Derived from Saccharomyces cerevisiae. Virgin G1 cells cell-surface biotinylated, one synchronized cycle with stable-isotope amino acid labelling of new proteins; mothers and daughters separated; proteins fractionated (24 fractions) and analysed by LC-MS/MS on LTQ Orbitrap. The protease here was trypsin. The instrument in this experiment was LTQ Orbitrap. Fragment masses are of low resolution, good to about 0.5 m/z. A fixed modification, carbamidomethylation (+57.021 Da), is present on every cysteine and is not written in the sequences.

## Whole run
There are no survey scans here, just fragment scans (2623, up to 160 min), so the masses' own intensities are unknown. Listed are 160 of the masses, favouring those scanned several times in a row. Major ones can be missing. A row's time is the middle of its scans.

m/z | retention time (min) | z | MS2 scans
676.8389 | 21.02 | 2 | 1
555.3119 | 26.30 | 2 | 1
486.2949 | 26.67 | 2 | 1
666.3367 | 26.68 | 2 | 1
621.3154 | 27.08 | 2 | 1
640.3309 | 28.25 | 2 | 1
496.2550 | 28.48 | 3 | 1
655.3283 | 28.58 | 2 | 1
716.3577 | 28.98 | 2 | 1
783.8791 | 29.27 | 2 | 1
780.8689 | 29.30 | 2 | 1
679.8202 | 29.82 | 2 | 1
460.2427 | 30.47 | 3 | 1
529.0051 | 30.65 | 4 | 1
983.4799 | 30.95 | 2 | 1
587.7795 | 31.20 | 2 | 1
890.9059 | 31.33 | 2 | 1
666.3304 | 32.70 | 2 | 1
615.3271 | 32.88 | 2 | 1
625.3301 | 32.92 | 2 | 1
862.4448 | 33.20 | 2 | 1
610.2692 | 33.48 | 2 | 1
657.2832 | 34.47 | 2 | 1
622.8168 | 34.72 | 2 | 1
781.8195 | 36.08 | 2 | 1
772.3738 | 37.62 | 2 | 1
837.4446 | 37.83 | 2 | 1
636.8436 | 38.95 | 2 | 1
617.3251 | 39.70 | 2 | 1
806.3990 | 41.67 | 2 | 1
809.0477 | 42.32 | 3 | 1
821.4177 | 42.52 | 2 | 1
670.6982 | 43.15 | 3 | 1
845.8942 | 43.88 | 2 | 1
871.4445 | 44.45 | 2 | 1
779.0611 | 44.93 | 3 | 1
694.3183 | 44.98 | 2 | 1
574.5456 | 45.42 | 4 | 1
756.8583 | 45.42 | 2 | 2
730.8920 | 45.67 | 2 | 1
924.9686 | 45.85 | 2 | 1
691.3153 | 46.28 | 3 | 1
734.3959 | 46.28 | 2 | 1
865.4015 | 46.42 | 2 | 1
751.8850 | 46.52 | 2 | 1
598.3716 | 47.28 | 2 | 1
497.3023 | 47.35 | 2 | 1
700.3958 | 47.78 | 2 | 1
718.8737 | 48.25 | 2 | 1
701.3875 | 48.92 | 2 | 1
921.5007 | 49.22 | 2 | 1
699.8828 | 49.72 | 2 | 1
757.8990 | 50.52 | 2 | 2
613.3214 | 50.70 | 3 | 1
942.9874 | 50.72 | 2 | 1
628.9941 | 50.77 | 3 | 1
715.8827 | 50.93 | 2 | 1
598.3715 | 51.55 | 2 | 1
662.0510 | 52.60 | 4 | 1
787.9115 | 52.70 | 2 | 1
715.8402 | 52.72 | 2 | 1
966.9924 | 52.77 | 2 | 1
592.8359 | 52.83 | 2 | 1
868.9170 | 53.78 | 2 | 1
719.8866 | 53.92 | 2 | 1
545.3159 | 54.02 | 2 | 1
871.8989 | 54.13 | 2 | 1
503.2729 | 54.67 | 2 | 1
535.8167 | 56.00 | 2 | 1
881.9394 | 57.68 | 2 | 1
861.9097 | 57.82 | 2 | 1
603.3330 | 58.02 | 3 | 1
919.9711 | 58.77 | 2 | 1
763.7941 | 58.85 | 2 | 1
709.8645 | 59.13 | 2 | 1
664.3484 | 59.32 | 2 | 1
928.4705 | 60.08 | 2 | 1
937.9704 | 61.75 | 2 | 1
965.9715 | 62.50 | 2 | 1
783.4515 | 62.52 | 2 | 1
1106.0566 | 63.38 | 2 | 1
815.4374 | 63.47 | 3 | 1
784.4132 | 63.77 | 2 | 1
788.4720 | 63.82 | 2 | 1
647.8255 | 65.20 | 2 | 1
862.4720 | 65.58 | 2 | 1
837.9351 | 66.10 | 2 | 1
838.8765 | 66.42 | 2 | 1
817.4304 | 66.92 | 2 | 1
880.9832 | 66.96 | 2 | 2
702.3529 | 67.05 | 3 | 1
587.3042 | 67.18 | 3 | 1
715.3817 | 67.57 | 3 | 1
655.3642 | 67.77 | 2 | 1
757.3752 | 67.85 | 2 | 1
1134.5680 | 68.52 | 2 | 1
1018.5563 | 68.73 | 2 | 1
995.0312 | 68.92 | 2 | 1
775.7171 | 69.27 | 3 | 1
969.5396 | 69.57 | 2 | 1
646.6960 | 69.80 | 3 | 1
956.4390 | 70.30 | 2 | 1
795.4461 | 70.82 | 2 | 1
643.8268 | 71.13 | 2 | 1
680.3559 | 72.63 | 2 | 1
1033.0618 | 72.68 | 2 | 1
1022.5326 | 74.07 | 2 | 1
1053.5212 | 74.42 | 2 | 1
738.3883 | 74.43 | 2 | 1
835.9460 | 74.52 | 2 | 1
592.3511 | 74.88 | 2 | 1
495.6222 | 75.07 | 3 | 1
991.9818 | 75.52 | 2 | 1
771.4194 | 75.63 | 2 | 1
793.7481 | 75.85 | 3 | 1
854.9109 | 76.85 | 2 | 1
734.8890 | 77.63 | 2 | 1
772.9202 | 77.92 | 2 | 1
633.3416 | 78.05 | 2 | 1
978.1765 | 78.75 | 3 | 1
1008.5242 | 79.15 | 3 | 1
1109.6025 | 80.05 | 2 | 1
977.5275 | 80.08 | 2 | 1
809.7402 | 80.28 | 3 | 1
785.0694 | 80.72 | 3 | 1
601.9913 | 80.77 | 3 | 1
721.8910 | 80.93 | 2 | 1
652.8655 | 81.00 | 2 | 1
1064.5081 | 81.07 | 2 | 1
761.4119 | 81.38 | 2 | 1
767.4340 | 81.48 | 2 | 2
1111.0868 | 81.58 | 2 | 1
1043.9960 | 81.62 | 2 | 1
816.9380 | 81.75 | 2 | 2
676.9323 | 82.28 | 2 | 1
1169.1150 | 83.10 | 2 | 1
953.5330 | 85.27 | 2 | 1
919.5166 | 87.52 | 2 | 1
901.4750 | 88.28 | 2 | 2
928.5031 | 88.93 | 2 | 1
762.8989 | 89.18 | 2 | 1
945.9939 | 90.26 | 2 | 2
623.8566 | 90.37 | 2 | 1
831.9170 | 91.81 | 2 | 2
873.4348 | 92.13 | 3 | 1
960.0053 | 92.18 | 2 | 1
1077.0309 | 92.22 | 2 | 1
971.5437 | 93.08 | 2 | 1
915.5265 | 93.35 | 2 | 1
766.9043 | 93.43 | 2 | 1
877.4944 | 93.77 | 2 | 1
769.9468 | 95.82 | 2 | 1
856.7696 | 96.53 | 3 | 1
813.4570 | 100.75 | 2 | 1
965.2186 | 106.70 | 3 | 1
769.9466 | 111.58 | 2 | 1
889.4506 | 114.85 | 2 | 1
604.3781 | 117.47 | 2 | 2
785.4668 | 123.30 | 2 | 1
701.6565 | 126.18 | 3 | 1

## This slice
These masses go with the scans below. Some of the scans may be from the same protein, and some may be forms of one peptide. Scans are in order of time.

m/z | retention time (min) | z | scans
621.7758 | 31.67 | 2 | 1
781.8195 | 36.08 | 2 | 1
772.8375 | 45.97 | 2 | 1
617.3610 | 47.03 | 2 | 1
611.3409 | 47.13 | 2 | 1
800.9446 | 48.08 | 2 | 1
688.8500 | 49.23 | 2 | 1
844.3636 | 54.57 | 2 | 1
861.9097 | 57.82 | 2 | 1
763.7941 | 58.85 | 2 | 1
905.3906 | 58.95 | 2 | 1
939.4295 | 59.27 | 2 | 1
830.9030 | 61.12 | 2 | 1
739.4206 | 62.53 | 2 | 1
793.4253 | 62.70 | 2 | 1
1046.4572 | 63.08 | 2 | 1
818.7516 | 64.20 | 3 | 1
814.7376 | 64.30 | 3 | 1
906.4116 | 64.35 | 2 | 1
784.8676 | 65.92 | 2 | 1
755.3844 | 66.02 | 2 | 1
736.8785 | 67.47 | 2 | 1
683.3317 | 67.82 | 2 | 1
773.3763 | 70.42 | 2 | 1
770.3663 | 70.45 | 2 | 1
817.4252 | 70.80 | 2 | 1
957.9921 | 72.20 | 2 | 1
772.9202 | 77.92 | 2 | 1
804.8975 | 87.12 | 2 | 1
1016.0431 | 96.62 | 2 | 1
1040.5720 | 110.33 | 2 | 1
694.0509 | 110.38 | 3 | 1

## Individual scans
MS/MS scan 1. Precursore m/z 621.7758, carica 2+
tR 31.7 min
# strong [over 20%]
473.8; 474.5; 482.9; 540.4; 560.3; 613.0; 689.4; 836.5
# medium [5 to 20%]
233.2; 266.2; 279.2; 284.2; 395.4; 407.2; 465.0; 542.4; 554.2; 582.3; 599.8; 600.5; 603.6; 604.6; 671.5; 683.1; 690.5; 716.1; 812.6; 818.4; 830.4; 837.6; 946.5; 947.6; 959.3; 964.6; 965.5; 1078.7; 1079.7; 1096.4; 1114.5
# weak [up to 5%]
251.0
Match: YDQFEFEHK, probability 0.99
From: Alpha-1,3-mannosyltransferase MNN1 (MNN1, P39106)
Marked peaks: prec-H2O 2+ at 613.0 | y6 at 836.5 | y7-H2O 2+ at 473.8 | y5 at 689.4 | y7 2+ at 482.9 | y8 2+ at 540.4 | y4 at 560.3 | b8 at 1096.4 | y7 at 964.6 | y5-H2O at 671.5 | b2 at 279.2 | b3 at 407.2 | y2-H2O at 266.2 | b4 at 554.2 | y8 at 1079.7 | y3-H2O at 395.4 | y5 M+1 at 690.5 | y2 at 284.2 | y6 M+1 at 837.6 | y6-H2O at 818.4 | b6 at 830.4 | b7 at 959.3 | y7 M+1 at 965.5 | y4-H2O at 542.4 | y7-H2O at 946.5

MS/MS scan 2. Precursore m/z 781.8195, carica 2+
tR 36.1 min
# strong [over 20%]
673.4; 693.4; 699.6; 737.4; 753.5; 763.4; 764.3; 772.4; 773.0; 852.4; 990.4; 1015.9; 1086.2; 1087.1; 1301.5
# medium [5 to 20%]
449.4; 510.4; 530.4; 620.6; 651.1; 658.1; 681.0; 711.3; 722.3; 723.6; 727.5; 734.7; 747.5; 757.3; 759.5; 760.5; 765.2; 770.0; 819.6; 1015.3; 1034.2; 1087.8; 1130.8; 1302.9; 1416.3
Match: TCSQAYDAEQMMK, probability 0.99
From: Putative ATP-dependent RNA helicase ECM32 (ECM32, P32644)
Marked peaks: y7 at 852.4 | prec-H2O 2+ at 772.4 | y6 at 737.4 | y11 at 1301.5 | y9 at 1086.2 | b6-H2O at 693.4 | y9 M+1 at 1087.1 | b6 at 711.3 | b12 at 1416.3 | y8 at 1015.3 | a4 at 449.4

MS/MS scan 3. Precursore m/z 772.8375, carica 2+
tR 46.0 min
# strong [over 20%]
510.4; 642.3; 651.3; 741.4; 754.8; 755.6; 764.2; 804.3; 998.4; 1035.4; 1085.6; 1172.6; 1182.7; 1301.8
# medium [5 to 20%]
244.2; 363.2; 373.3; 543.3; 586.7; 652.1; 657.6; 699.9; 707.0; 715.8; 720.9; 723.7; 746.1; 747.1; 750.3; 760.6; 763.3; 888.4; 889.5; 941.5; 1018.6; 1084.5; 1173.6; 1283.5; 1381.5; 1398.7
Match: NEESSGHFFFTDK, probability 0.99
From: U3 small nucleolar RNA-associated protein 4 (UTP4, Q06679)
Marked peaks: prec-H2O 2+ at 764.2 | y10 at 1172.6 | y9 at 1085.6 | b11 2+ or y11-H2O 2+ at 642.3 | b9 at 1035.4 | y8 at 998.4 | y11 at 1301.8 | b7 at 741.4 | y11 2+ at 651.3 | y4 at 510.4 | y6 at 804.3 | b10 at 1182.7 | b12 at 1398.7 | y3 at 363.2 | y5 at 657.6 | y7 at 941.5 | b8 at 888.4 | y12 2+ at 715.8 | y10 2+ at 586.7 | y12-H2O 2+ at 707.0 | b3 at 373.3 | y9 2+ at 543.3 | b12-NH3 at 1381.5 | b8 M+1 at 889.5 | b12 2+ at 699.9 | y10 M+1 at 1173.6 | b9-NH3 at 1018.6

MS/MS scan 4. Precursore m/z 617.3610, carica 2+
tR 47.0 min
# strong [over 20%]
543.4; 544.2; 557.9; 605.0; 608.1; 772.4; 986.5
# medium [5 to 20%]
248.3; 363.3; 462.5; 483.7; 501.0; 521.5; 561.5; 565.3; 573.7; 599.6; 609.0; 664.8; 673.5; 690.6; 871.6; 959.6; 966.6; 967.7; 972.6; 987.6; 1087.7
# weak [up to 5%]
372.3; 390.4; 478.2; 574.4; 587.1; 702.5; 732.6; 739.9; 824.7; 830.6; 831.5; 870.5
Match: LK(+6.02)DVVEYLDK(+6.02), probability 0.99
From: 26S proteasome regulatory subunit RPN8 (RPN8, Q08723)
Marked peaks: y8 at 986.5 | prec-H2O 2+ at 608.1 | y6 at 772.4 | b5-H2O at 543.4 | y7 at 871.6 | b8 at 966.6 | y5 at 673.5 | y8 M+1 at 987.6 | b4 at 462.5 | b6 at 690.6 | b8 M+1 at 967.7 | b5 at 561.5 | b2 at 248.3

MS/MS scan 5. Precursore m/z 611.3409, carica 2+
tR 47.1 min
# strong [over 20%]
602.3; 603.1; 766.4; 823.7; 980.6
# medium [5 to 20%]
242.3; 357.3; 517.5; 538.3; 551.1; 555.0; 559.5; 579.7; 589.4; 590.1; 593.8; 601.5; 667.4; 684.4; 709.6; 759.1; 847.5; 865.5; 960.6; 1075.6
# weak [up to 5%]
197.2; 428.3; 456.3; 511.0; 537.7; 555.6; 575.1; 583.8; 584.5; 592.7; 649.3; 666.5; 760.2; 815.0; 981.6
Match: LKDVVEYLDK, probability 0.99
From: 26S proteasome regulatory subunit RPN8 (RPN8, Q08723)
Marked peaks: y8 at 980.6 | prec-H2O 2+ at 602.3 | y6 at 766.4 | y9 2+ at 555.0 | y7 at 865.5 | y5 at 667.4 | y4 at 538.3 | b9 at 1075.6 | b8 at 960.6 | b6 at 684.4 | b2 at 242.3 | b4 at 456.3 | y8 M+1 at 981.6 | b6-H2O at 666.5 | a4 at 428.3 | y5-H2O at 649.3

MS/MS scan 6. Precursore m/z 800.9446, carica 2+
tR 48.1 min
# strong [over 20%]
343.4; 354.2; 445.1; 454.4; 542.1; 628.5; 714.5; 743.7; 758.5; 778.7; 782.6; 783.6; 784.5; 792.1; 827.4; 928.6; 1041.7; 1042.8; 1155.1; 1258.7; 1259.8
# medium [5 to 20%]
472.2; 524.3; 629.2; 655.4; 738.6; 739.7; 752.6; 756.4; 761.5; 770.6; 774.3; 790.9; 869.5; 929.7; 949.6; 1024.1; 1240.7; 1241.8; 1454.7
Match: DTETLLTINKEPVK, probability 0.99
From: Chromatin structure-remodeling complex subunit RSC4 (RSC4, Q02206)
Marked peaks: prec-H2O 2+ at 792.1 | y8 at 928.6 | y9 at 1041.7 | y13 2+ at 743.7 | b11 at 1258.7 | y6 at 714.5 | y7 at 827.4 | y3 at 343.4 | y9 M+1 at 1042.8 | b5-H2O at 542.1 | y4-H2O at 454.4 | y11 2+ at 628.5 | b11 M+1 at 1259.8 | y8 M+1 at 929.7 | b11-H2O at 1240.7 | b13 at 1454.7 | b7-H2O at 756.4 | b7 at 774.3 | y4 at 472.2 | b8-H2O at 869.5 | b6-H2O at 655.4 | b11-H2O M+1 at 1241.8

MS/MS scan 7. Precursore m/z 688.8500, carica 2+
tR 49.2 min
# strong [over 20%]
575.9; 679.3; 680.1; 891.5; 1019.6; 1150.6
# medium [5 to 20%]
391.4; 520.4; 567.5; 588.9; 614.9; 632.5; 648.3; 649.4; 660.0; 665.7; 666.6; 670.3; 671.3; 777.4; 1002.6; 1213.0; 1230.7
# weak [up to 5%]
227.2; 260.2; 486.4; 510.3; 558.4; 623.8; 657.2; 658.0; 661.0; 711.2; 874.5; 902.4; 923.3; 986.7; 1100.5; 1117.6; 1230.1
Match: LLMQNQEEMLK, probability 0.99
From: ADP,ATP carrier protein 1 (AAC1, P04710)
Marked peaks: y9 2+ at 575.9 | y9 at 1150.6 | prec-H2O 2+ at 680.1 | y7 at 891.5 | y8 at 1019.6 | y5 at 649.4 | y10 2+ at 632.5 | y3 at 391.4 | y6 at 777.4 | y4 at 520.4 | y8-NH3 at 1002.6 | b10 at 1230.7 | b9 at 1117.6 | b8 at 986.7 | y2 at 260.2 | b4 at 486.4 | b2 at 227.2 | y7-NH3 at 874.5 | y8 2+ at 510.3 | b9-NH3 at 1100.5

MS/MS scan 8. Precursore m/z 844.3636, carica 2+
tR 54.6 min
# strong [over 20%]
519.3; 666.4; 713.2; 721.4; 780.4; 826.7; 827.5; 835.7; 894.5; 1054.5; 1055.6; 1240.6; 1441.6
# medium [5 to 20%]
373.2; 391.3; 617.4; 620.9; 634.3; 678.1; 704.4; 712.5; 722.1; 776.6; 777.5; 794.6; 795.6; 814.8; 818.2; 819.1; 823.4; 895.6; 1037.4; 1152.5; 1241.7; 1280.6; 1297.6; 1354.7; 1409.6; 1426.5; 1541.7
Match: VFSNWCNNFQEDK, probability 0.99
From: AP-3 complex subunit delta (APL5, Q08951)
Marked peaks: y8 at 1054.5 | prec-H2O 2+ at 835.7 | y11 2+ at 721.4 | y7 at 894.5 | y9 at 1240.6 | y6 at 780.4 | y8 M+1 at 1055.6 | y11 at 1441.6 | y5 at 666.4 | y4 at 519.3 | y10 2+ at 678.1 | y11-H2O 2+ at 712.5 | b5 at 634.3 | y9 2+ at 620.9 | b9-NH3 at 1152.5 | y9 M+1 at 1241.7 | y10 at 1354.7 | y8-NH3 at 1037.4 | b5-NH3 at 617.4 | b10-NH3 at 1280.6 | y3-H2O at 373.2 | b12 at 1541.7 | y7 M+1 at 895.6 | b10 at 1297.6 | y3 at 391.3 | b11-NH3 at 1409.6

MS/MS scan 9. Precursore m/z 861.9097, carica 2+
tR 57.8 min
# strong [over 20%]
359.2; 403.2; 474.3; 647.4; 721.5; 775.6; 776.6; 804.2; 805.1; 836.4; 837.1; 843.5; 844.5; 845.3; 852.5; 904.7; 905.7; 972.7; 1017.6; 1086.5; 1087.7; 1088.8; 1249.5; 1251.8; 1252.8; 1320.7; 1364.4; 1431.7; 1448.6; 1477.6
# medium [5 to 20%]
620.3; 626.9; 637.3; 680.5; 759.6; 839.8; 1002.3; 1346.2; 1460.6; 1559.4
Match: NCQAYNEYDSLIVK(+6.02), probability 0.99
From: Chromatin structure-remodeling complex subunit RSC4 (RSC4, Q02206)
Marked peaks: y10 at 1249.5 | y9 at 1086.5 | y11 at 1320.7 | y7 at 843.5 | prec-H2O 2+ at 852.5 | b4 at 474.3 | y12 at 1448.6 | y12-NH3 at 1431.7 | b3 at 403.2 | y8 at 972.7 | y6 at 680.5 | b5 at 637.3 | b5-NH3 at 620.3

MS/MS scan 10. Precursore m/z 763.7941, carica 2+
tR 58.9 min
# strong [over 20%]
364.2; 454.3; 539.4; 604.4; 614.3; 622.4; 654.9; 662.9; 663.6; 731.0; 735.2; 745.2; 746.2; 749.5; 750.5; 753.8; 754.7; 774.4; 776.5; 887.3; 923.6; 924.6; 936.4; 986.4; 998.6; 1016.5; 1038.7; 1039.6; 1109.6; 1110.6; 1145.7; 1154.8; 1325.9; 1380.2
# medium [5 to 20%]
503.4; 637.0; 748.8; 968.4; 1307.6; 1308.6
Match: MSYEEICCCFK, probability 0.99
From: Nitrogen permease reactivator protein (NPR1, P22211)
Marked peaks: y6 at 887.3 | y7 at 1016.5 | y9 2+ at 654.9 | y4 at 614.3 | y8 at 1145.7 | b3-H2O at 364.2 | y5 at 774.4 | y3 at 454.3 | b5-H2O at 622.4

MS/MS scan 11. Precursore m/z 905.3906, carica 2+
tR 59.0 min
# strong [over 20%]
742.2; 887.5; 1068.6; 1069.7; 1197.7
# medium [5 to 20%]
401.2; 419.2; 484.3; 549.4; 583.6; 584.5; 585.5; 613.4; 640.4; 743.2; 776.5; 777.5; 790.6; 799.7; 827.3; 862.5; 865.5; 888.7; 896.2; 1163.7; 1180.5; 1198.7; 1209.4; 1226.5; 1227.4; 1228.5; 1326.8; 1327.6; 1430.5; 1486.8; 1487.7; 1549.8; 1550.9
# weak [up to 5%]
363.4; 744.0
Match: CYCEEPNCIGFLGGK(+6.02), probability 0.90
From: Histone-lysine N-methyltransferase, H3 lysine-36 specific (SET2, P46995)
Marked peaks: y10 at 1068.6 | y10 M+1 at 1069.7 | b5 at 742.2 | y11 at 1197.7 | y6 at 584.5 | y13 at 1486.8 | y12 at 1326.8 | y11 M+1 at 1198.7 | prec-H2O 2+ at 896.2 | b5 M+1 at 743.2 | b3 at 484.3 | b9 at 1226.5 | b9 M+1 at 1227.4 | b11 at 1430.5 | y11-NH3 at 1180.5 | y13 M+1 at 1487.7 | b9-NH3 at 1209.4 | b4 at 613.4 | y6 M+1 at 585.5 | y4-NH3 at 363.4

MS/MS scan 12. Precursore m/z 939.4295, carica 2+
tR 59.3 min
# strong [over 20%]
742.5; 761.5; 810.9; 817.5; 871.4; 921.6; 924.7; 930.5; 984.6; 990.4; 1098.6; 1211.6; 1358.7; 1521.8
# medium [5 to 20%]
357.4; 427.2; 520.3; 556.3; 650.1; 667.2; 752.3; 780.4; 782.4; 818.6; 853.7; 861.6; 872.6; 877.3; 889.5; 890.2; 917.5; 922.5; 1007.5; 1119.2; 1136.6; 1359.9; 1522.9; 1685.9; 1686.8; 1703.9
Match: CPVYFINIEGEEHDR, probability 0.99
From: Valine--tRNA ligase, mitochondrial (VAS1, P07806)
Marked peaks: y6 at 742.5 | y9 at 1098.6 | y11 at 1358.7 | prec-H2O 2+ at 930.5 | y10 at 1211.6 | y7 at 871.4 | y12 at 1521.8 | y8 at 984.6 | y12 2+ at 761.5 | y13 2+ at 810.9 | b8-NH3 at 990.4 | b3 at 357.4 | y4 at 556.3 | b5 at 667.2 | b9 at 1136.6 | b6 at 780.4 | y12 M+1 at 1522.9 | b14 at 1703.9 | b8 at 1007.5 | b4 at 520.3 | y11 M+1 at 1359.9 | y3 at 427.2 | y7 M+1 at 872.6 | b14-H2O at 1685.9

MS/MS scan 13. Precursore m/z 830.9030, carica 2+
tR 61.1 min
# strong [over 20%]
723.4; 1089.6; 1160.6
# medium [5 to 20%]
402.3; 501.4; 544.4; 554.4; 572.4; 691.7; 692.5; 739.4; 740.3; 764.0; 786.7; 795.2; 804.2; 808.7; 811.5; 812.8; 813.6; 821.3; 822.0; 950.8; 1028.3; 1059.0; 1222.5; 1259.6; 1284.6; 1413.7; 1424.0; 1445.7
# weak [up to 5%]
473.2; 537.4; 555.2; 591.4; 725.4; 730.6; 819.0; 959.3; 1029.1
Match: SQWVAPQSWDVETK, probability 0.99
From: Adenylate cyclase (CYR1, P08678)
Marked peaks: y9 at 1089.6 | y10 at 1160.6 | y12 2+ at 723.4 | b5 at 572.4 | y11 at 1259.6 | y12 at 1445.7 | b4 at 501.4 | b3 at 402.3 | b12 at 1413.7 | b5-H2O at 554.4 | b11 at 1284.6 | prec-H2O 2+ at 822.0 | a5 at 544.4 | y5 at 591.4 | a4 at 473.2

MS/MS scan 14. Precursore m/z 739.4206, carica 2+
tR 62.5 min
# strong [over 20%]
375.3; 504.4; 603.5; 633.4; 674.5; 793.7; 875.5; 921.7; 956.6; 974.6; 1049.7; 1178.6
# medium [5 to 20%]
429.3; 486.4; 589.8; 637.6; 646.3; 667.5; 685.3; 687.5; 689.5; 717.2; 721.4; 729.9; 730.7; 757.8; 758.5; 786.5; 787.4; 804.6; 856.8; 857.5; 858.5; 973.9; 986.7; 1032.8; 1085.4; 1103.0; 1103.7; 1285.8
Match: VSIEQQLAVESIR(+6.02), probability 0.99
From: 5'-AMP-activated protein kinase subunit gamma (SNF4, P12904)
Marked peaks: y8 at 921.7 | y9 at 1049.7 | y7 at 793.7 | y10 at 1178.6 | y11-H2O 2+ at 637.6 | b6 at 685.3 | b4 at 429.3 | y9-NH3 at 1032.8 | y10 2+ at 589.8 | b6-H2O at 667.5

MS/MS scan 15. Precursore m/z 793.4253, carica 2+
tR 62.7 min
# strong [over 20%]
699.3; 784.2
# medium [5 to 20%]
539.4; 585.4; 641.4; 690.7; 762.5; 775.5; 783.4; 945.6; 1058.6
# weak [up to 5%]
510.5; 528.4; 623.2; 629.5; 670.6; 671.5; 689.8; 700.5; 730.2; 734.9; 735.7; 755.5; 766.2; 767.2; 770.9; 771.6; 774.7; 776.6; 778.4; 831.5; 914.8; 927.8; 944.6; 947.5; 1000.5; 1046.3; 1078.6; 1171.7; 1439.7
Match: TSPEIINTTYEALK(+6.02), probability 0.99
From: SAGA complex/NuA4 acetyltransferase complex subunit TRA1 (TRA1, P38811)
Marked peaks: y12 2+ at 699.3 | prec-H2O 2+ at 784.2 | y9 at 1058.6 | y12-H2O 2+ at 690.7 | y8 at 945.6 | b6 at 641.4 | b5 at 528.4 | y5 at 629.5 | y10 at 1171.7 | y7 at 831.5 | b5-H2O at 510.5 | b7 at 755.5

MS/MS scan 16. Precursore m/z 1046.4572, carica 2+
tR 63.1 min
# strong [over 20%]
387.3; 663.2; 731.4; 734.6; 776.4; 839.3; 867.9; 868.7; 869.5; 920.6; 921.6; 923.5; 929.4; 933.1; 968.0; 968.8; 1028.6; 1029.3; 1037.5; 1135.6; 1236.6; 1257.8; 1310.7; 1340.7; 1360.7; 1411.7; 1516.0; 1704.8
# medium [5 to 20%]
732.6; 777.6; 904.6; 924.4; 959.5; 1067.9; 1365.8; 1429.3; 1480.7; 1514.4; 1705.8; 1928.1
Match: SFYTNNETSQWASENWK, probability 0.90
From: COPII coat assembly protein SEC16 (SEC16, P48415)
Marked peaks: y7 at 920.6 | y6 at 734.6 | y5 at 663.2 | b7-NH3 at 839.3 | y10 at 1236.6 | y9 at 1135.6 | b12-H2O at 1411.7 | y12-H2O 2+ at 731.4 | b11-H2O at 1340.7 | y7 M+1 at 921.6 | prec-H2O 2+ at 1037.5 | y15 2+ or a8 at 929.4 | y11 at 1365.8

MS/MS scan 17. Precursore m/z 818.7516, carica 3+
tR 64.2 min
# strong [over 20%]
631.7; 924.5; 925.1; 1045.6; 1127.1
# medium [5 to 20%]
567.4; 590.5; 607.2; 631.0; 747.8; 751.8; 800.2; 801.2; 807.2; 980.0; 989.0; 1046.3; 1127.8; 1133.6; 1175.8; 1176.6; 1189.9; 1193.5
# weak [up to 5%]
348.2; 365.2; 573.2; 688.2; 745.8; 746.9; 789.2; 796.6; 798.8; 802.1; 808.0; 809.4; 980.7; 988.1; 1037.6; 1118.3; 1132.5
Match: SNYNQPQELIK(+6.02)PNWDEELPK(+6.02), probability 0.90
From: ATP-dependent RNA helicase DBP2 (DBP2, P24783)
Marked peaks: y15 2+ at 924.5 | y17 2+ at 1045.6 | y18 2+ at 1127.1 | y18 3+ at 751.8 | y16 2+ at 989.0 | y9 at 1133.6 | b5 at 607.2 | y9 2+ at 567.4 | b3-NH3 at 348.2 | b3 at 365.2

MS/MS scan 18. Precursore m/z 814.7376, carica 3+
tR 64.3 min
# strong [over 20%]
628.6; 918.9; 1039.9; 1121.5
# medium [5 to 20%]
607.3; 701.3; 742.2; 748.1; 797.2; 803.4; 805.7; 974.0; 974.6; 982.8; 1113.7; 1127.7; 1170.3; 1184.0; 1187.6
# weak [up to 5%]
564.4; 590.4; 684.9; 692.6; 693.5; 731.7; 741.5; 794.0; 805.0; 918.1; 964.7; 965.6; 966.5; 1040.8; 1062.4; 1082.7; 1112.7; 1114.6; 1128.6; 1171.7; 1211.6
Compared with scan 17, the neutral mass is about 12.04 Da lighter. Shared peaks include that scan's b5. Moved by the same mass, divided by the ion's charge: scan 17's y15 2+ to 918.9, y16 2+ to 982.8, y17 2+ to 1039.9, y18 2+ to 1121.5, y18 3+ to 748.1.
Match: SNYNQPQELIKPNWDEELPK, probability 0.90
From: ATP-dependent RNA helicase DBP2 (DBP2, P24783)
Marked peaks: y15 2+ at 918.9 | y17 2+ at 1039.9 | y18 2+ at 1121.5 | y10 2+ at 628.6 | y16 2+ at 982.8 | y18 3+ at 748.1 | y9 at 1127.7 | y16-H2O 2+ or y16-NH3 2+ at 974.0 | y13-H2O 2+ at 797.2 | b5 at 607.3 | b10 at 1187.6 | y12 2+ at 741.5 | y11 2+ at 684.9 | y9 M+1 at 1128.6

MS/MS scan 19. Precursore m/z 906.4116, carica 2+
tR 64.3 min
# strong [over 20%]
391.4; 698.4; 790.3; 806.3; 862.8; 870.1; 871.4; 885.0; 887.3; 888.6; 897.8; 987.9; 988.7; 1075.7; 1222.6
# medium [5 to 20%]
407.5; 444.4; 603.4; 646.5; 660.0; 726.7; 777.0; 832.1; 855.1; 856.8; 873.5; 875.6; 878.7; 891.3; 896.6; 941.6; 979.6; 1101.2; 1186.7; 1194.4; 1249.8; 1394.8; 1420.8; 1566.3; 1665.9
Match: VGLCCFSPCIEQVDK, probability 0.99
From: tRNA (adenine(58)-N(1))-methyltransferase catalytic subunit TRM61 (GCD14, P46959)
Marked peaks: y8 at 988.7 | y10 at 1222.6 | y9 at 1075.7 | prec-H2O 2+ at 897.8 | b7-H2O at 806.3 | b10 at 1194.4 | y7 at 891.3 | b14 at 1665.9 | y7-H2O at 873.5

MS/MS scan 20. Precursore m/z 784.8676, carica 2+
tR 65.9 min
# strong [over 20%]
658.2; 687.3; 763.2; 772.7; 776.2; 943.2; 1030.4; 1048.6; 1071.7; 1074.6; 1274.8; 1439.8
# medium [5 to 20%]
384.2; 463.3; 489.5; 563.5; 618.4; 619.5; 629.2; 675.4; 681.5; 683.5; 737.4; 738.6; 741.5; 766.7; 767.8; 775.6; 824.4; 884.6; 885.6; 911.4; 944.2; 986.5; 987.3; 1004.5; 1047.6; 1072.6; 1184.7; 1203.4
Match: FFAEYSNFSESIK, probability 0.99
From: Conserved oligomeric Golgi complex subunit 7 (COG7, P53195)
Marked peaks: prec-H2O 2+ at 776.2 | y9 at 1074.6 | y11 at 1274.8 | b5 at 658.2 | y8 at 911.4 | y5 at 563.5 | y7 at 824.4 | y10 at 1203.4

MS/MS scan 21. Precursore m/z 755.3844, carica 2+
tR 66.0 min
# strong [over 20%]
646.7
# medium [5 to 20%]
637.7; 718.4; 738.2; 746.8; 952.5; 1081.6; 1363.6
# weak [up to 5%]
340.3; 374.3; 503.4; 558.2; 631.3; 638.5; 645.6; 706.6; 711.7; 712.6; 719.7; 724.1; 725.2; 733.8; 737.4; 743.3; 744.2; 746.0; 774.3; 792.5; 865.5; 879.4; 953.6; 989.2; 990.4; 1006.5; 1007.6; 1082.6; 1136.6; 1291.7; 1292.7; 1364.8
Match: AFPLESFSQENIK, probability 0.99
From: ATP synthase subunit delta, mitochondrial (ATP16, Q12165)
Marked peaks: y11 2+ at 646.7 | y11-H2O 2+ at 637.7 | y8 at 952.5 | y6 at 718.4 | y9 at 1081.6 | b12 at 1363.6 | y8 M+1 at 953.6 | b7 at 792.5 | y4 at 503.4 | b12 M+1 at 1364.8 | y5 at 631.3 | y7 at 865.5 | b5 at 558.2 | b10 at 1136.6 | y11 at 1291.7 | b9 at 1007.6 | b7-H2O at 774.3 | y3 at 374.3 | y9 M+1 at 1082.6 | y11 M+1 at 1292.7 | b8 at 879.4

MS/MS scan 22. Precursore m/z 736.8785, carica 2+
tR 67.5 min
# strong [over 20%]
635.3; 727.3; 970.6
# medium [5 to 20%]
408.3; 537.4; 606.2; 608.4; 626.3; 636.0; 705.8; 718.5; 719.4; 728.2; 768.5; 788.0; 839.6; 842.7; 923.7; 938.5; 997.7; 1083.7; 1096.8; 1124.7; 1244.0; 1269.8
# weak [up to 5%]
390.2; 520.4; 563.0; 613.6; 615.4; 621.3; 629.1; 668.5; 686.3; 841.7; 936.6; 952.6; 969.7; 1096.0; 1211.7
Match: FNQIQDLAENFK(+6.02), probability 0.85
From: Cargo-transport protein YPP1 (YPP1, P46951)
Marked peaks: y6 at 727.3 | y8 at 970.6 | a6 at 718.5 | y9 at 1083.7 | y10 at 1211.7 | y8-H2O at 952.6 | b3 at 390.2 | b5-H2O at 613.6

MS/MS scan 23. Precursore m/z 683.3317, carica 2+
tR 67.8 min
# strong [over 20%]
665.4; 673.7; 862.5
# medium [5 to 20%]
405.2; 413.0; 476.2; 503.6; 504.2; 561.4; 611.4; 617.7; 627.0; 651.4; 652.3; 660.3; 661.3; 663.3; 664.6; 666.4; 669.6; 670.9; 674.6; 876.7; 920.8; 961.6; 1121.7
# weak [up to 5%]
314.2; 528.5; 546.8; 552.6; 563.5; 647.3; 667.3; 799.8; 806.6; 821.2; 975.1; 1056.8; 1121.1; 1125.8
Match: MLCVPFDNLEK, probability 0.99
From: mRNA 3'-end-processing protein RNA14 (RNA14, P25298)
Marked peaks: y7 at 862.5 | y8 at 961.6 | y9 at 1121.7 | b3 at 405.2 | b4 at 504.2 | y9 2+ at 561.4 | a4 at 476.2

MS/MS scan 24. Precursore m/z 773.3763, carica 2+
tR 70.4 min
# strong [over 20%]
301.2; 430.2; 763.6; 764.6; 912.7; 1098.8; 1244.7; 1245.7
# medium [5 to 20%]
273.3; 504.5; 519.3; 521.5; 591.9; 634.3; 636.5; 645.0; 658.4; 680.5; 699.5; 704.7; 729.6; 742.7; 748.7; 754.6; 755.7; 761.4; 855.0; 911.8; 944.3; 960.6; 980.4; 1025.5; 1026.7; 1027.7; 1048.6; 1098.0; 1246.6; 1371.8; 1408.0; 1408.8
Match: HYFADEFDNLIR(+6.02), probability 0.99
From: Midasin (MDN1, Q12019)
Marked peaks: y10 at 1245.7 | y7 at 912.7 | y9 at 1098.8 | b2 at 301.2 | b3-H2O at 430.2 | y8 at 1027.7 | y4 at 521.5 | b5 at 634.3 | y11 at 1408.8 | b8 at 1025.5 | y10 M+1 at 1246.6 | y5 at 636.5 | b4 at 519.3 | y4-NH3 at 504.5 | a2 at 273.3

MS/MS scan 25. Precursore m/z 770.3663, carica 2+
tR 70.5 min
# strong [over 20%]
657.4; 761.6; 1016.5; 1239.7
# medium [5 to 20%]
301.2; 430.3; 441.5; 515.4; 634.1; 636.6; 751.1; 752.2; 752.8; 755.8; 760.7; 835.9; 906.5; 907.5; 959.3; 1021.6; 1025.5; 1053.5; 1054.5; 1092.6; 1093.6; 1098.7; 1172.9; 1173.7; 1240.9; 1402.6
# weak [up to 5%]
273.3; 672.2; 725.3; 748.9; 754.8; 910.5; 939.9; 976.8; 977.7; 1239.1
Relative to scan 24, this peptide measures about 6.02 Da lighter. Shared peaks include that scan's b2, b5 and b8. Shifted by that mass: that scan's y4 to 515.4, y7 to 906.5, y8 to 1021.6, y9 to 1092.6, y10 to 1239.7.
Match: HYFADEFDNLIR, probability 0.99
From: Midasin (MDN1, Q12019)
Marked peaks: y10 at 1239.7 | prec-H2O 2+ at 761.6 | y9 at 1092.6 | y7 at 906.5 | b2 at 301.2 | y10 M+1 at 1240.9 | b3-H2O at 430.3 | y8 at 1021.6 | y11 at 1402.6 | y4 at 515.4 | b8 at 1025.5 | y9 M+1 at 1093.6 | b5 at 634.1 | y7 M+1 at 907.5 | a2 at 273.3 | b7 at 910.5

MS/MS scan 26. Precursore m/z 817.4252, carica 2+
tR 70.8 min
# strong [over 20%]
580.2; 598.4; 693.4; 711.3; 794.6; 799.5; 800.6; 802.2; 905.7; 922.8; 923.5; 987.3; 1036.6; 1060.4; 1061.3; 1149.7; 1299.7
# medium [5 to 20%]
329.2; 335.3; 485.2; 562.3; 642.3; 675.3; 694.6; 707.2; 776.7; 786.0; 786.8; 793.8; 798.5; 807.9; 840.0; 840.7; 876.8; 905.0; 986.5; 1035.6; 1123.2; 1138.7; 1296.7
Match: SSYFIIEPQDLSTK(+6.02), probability 0.90
From: Midasin (MDN1, Q12019)
Marked peaks: y7 at 794.6 | y8 at 923.5 | y9 at 1036.6 | b6 at 711.3 | b6-H2O at 693.4 | y10 at 1149.7 | b5 at 598.4 | b5-H2O at 580.2 | b4 at 485.2 | y11 at 1296.7 | b6-H2O M+1 at 694.6

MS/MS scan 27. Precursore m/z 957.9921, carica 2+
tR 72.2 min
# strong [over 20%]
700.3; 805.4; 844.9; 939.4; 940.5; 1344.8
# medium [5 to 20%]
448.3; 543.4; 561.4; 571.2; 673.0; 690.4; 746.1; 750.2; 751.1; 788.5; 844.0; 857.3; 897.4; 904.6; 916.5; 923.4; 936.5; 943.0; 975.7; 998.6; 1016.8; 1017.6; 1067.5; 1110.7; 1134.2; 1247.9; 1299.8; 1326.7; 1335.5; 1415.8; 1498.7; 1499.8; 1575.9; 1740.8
Match: ILICAPSNAAVDEICLR, probability 0.99
From: Helicase SEN1 (SEN1, Q00416)
Marked peaks: y12 at 1344.8 | y6 at 805.4 | y15 2+ at 844.9 | b11 at 1110.7 | y13 at 1415.8 | y3 at 448.3 | y12 2+ at 673.0 | y7 at 904.6 | b16 at 1740.8 | y8 at 975.7 | y4 at 561.4 | y5 at 690.4 | y12-H2O or a13 at 1326.7 | y14 at 1575.9 | y11 at 1247.9

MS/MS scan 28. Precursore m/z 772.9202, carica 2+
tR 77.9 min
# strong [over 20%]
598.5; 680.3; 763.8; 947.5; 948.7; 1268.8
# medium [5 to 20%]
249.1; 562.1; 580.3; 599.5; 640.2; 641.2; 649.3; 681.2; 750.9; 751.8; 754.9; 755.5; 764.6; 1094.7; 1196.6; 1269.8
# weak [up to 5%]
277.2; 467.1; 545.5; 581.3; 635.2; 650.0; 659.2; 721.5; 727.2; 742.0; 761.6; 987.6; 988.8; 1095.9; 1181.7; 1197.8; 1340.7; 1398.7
Match: YISSFPEGLVEAVK(+6.02), probability 0.90
From: DNA mismatch repair protein MSH6 (MSH6, Q03834)
Marked peaks: y9 at 947.5 | prec-H2O 2+ at 763.8 | b5 at 598.5 | y9 M+1 at 948.7 | y12 at 1268.8 | b5-H2O at 580.3 | y10 at 1094.7 | y12 M+1 at 1269.8 | b5 M+1 at 599.5 | a2 at 249.1 | y11 at 1181.7 | b2 at 277.2 | b5-H2O M+1 at 581.3 | y7 at 721.5 | y12 2+ at 635.2 | y10 M+1 at 1095.9

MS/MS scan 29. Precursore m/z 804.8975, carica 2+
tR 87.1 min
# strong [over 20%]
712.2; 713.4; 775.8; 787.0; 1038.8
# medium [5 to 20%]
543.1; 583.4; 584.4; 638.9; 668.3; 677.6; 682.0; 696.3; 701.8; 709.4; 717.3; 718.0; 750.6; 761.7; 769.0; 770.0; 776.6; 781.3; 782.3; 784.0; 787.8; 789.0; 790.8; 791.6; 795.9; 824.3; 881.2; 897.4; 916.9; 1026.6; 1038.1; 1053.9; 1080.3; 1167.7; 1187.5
Match: IAAWENIVECTFR, probability 0.90
From: Y' element ATP-dependent helicase YJL225C (YJL225C, P40889) (or a close relative)
Marked peaks: y8 at 1038.8 | y5 at 712.2 | y4 at 583.4 | y9 at 1167.7 | b8 at 897.4 | prec-H2O 2+ at 795.9 | b9 at 1026.6 | y10 2+ at 677.6 | b6-NH3 or y10-H2O 2+ at 668.3

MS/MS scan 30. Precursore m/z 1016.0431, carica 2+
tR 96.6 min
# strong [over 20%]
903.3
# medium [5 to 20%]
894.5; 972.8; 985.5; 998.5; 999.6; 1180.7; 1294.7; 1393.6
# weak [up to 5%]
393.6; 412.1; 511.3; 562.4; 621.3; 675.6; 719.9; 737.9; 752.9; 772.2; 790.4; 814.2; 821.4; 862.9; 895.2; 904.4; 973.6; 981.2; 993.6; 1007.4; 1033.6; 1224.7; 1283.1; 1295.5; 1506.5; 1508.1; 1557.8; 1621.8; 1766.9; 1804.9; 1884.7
Match: LLPSNLVNFENDINSLTK, probability 0.99
From: Spindle pole body assembly component MPS3 (MPS3, P47069)
Marked peaks: y16 2+ at 903.3 | b9 at 998.5 | y11 at 1294.7 | b9 M+1 at 999.6 | y12 at 1393.6 | y10 at 1180.7 | y5 at 562.4 | b16-NH3 at 1766.9 | b11-NH3 at 1224.7 | b6-NH3 at 621.3 | y16 at 1804.9 | y9 at 1033.6 | y7 at 790.4 | y6 at 675.6

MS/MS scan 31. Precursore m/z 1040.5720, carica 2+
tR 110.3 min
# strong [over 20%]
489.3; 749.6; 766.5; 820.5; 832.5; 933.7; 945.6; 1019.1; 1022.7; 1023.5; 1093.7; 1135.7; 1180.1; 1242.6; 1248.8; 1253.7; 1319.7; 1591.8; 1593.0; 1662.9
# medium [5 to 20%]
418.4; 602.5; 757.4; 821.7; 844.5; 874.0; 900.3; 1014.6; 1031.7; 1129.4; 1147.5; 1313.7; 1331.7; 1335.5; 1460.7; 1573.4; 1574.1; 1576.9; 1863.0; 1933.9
Match: LYVQEQALTTIAFIAEAAK, probability 0.99
From: Importin subunit beta-3 (PSE1, P32337)
Marked peaks: y8 at 820.5 | y11 at 1135.7 | y7 at 749.6 | y12 at 1248.8 | b11-H2O at 1242.6 | y9 at 933.7 | b8 at 945.6 | y13 at 1319.7 | y5 at 489.3 | b14 at 1591.8 | b7 at 832.5 | b15 at 1662.9 | b14 M+1 at 1593.0 | y15 at 1576.9 | b13-H2O at 1460.7 | y4 at 418.4 | b17 at 1863.0 | prec-H2O 2+ at 1031.7 | b12 at 1331.7 | b12-H2O at 1313.7 | y6 at 602.5

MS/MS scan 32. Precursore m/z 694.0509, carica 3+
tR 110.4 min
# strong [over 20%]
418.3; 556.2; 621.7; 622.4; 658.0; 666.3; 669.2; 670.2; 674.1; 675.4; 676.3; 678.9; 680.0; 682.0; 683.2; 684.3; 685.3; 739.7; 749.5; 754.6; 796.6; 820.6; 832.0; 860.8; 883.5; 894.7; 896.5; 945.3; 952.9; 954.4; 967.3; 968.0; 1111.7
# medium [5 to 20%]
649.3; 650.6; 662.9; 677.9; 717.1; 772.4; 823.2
The same neutral mass as scan 31, in a different charge state and at about the same time. The peaks in common include scan 31's y4, y7 and y8.
Match: LYVQEQALTTIAFIAEAAK, probability 0.90
From: Importin subunit beta-3 (PSE1, P32337)
Marked peaks: b15 2+ at 832.0 | y8 at 820.6 | b16 2+ at 896.5 | b14 2+ at 796.6 | y7 at 749.5 | b12 2+ at 666.3 | y4 at 418.3 | b18 2+ at 968.0 | b15-H2O 2+ at 823.2

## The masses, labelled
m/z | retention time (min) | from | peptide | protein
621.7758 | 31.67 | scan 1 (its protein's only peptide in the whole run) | YDQFEFEHK | MNN1 (rests on one peptide)
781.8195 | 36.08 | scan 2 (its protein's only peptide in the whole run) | TCSQAYDAEQMMK | ECM32 (rests on one peptide)
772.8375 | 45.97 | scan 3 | NEESSGHFFFTDK | UTP4
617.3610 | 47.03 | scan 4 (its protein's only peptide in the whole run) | LK(+6.02)DVVEYLDK(+6.02) | RPN8 (rests on one peptide)
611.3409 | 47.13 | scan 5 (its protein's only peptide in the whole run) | LKDVVEYLDK | RPN8 (rests on one peptide)
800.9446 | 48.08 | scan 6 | DTETLLTINKEPVK | RSC4
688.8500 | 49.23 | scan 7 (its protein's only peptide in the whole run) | LLMQNQEEMLK | AAC1 (rests on one peptide)
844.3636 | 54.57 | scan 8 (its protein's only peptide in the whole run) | VFSNWCNNFQEDK | APL5 (rests on one peptide)
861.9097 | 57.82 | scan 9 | NCQAYNEYDSLIVK(+6.02) | RSC4
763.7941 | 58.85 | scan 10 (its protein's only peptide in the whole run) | MSYEEICCCFK | NPR1 (rests on one peptide)
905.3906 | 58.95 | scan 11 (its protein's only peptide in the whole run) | CYCEEPNCIGFLGGK(+6.02) | SET2 (rests on one peptide)
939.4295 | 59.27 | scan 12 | CPVYFINIEGEEHDR | VAS1
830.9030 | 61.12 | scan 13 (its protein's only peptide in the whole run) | SQWVAPQSWDVETK | CYR1 (rests on one peptide)
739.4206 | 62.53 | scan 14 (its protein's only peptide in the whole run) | VSIEQQLAVESIR(+6.02) | SNF4 (rests on one peptide)
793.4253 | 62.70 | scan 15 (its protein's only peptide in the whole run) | TSPEIINTTYEALK(+6.02) | TRA1 (rests on one peptide)
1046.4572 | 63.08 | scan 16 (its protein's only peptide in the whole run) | SFYTNNETSQWASENWK | SEC16 (rests on one peptide)
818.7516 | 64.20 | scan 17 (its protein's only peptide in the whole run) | SNYNQPQELIK(+6.02)PNWDEELPK(+6.02) | DBP2 (rests on one peptide)
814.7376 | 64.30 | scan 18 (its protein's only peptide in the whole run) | SNYNQPQELIKPNWDEELPK | DBP2 (rests on one peptide)
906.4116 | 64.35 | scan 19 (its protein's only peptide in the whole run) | VGLCCFSPCIEQVDK | GCD14 (rests on one peptide)
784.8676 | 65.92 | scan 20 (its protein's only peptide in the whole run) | FFAEYSNFSESIK | COG7 (rests on one peptide)
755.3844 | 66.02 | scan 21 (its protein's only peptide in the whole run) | AFPLESFSQENIK | ATP16 (rests on one peptide)
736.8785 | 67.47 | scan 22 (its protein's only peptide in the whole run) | FNQIQDLAENFK(+6.02) | YPP1 (rests on one peptide)
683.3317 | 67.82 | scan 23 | MLCVPFDNLEK | RNA14
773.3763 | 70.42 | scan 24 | HYFADEFDNLIR(+6.02) | MDN1
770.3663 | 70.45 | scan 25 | HYFADEFDNLIR | MDN1
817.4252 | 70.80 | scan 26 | SSYFIIEPQDLSTK(+6.02) | MDN1
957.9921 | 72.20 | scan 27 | ILICAPSNAAVDEICLR | SEN1
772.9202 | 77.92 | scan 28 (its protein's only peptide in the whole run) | YISSFPEGLVEAVK(+6.02) | MSH6 (rests on one peptide)
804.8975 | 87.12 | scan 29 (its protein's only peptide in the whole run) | IAAWENIVECTFR | YJL225C (or a close relative) (rests on one peptide)
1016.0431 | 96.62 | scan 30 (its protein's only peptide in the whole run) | LLPSNLVNFENDINSLTK | MPS3 (rests on one peptide)
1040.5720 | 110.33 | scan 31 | LYVQEQALTTIAFIAEAAK | PSE1
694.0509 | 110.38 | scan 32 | LYVQEQALTTIAFIAEAAK | PSE1

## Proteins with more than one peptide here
- Scans 6 and 9: 2 peptides of Chromatin structure-remodeling complex subunit RSC4 (RSC4, Q02206). These scans cover residues 129-142 and 521-534 of its 625 residues.
- Scans 24, 25 and 26: 2 peptides of Midasin (MDN1, Q12019). These scans cover residues 250-263 and 2708-2719 of its 4910 residues.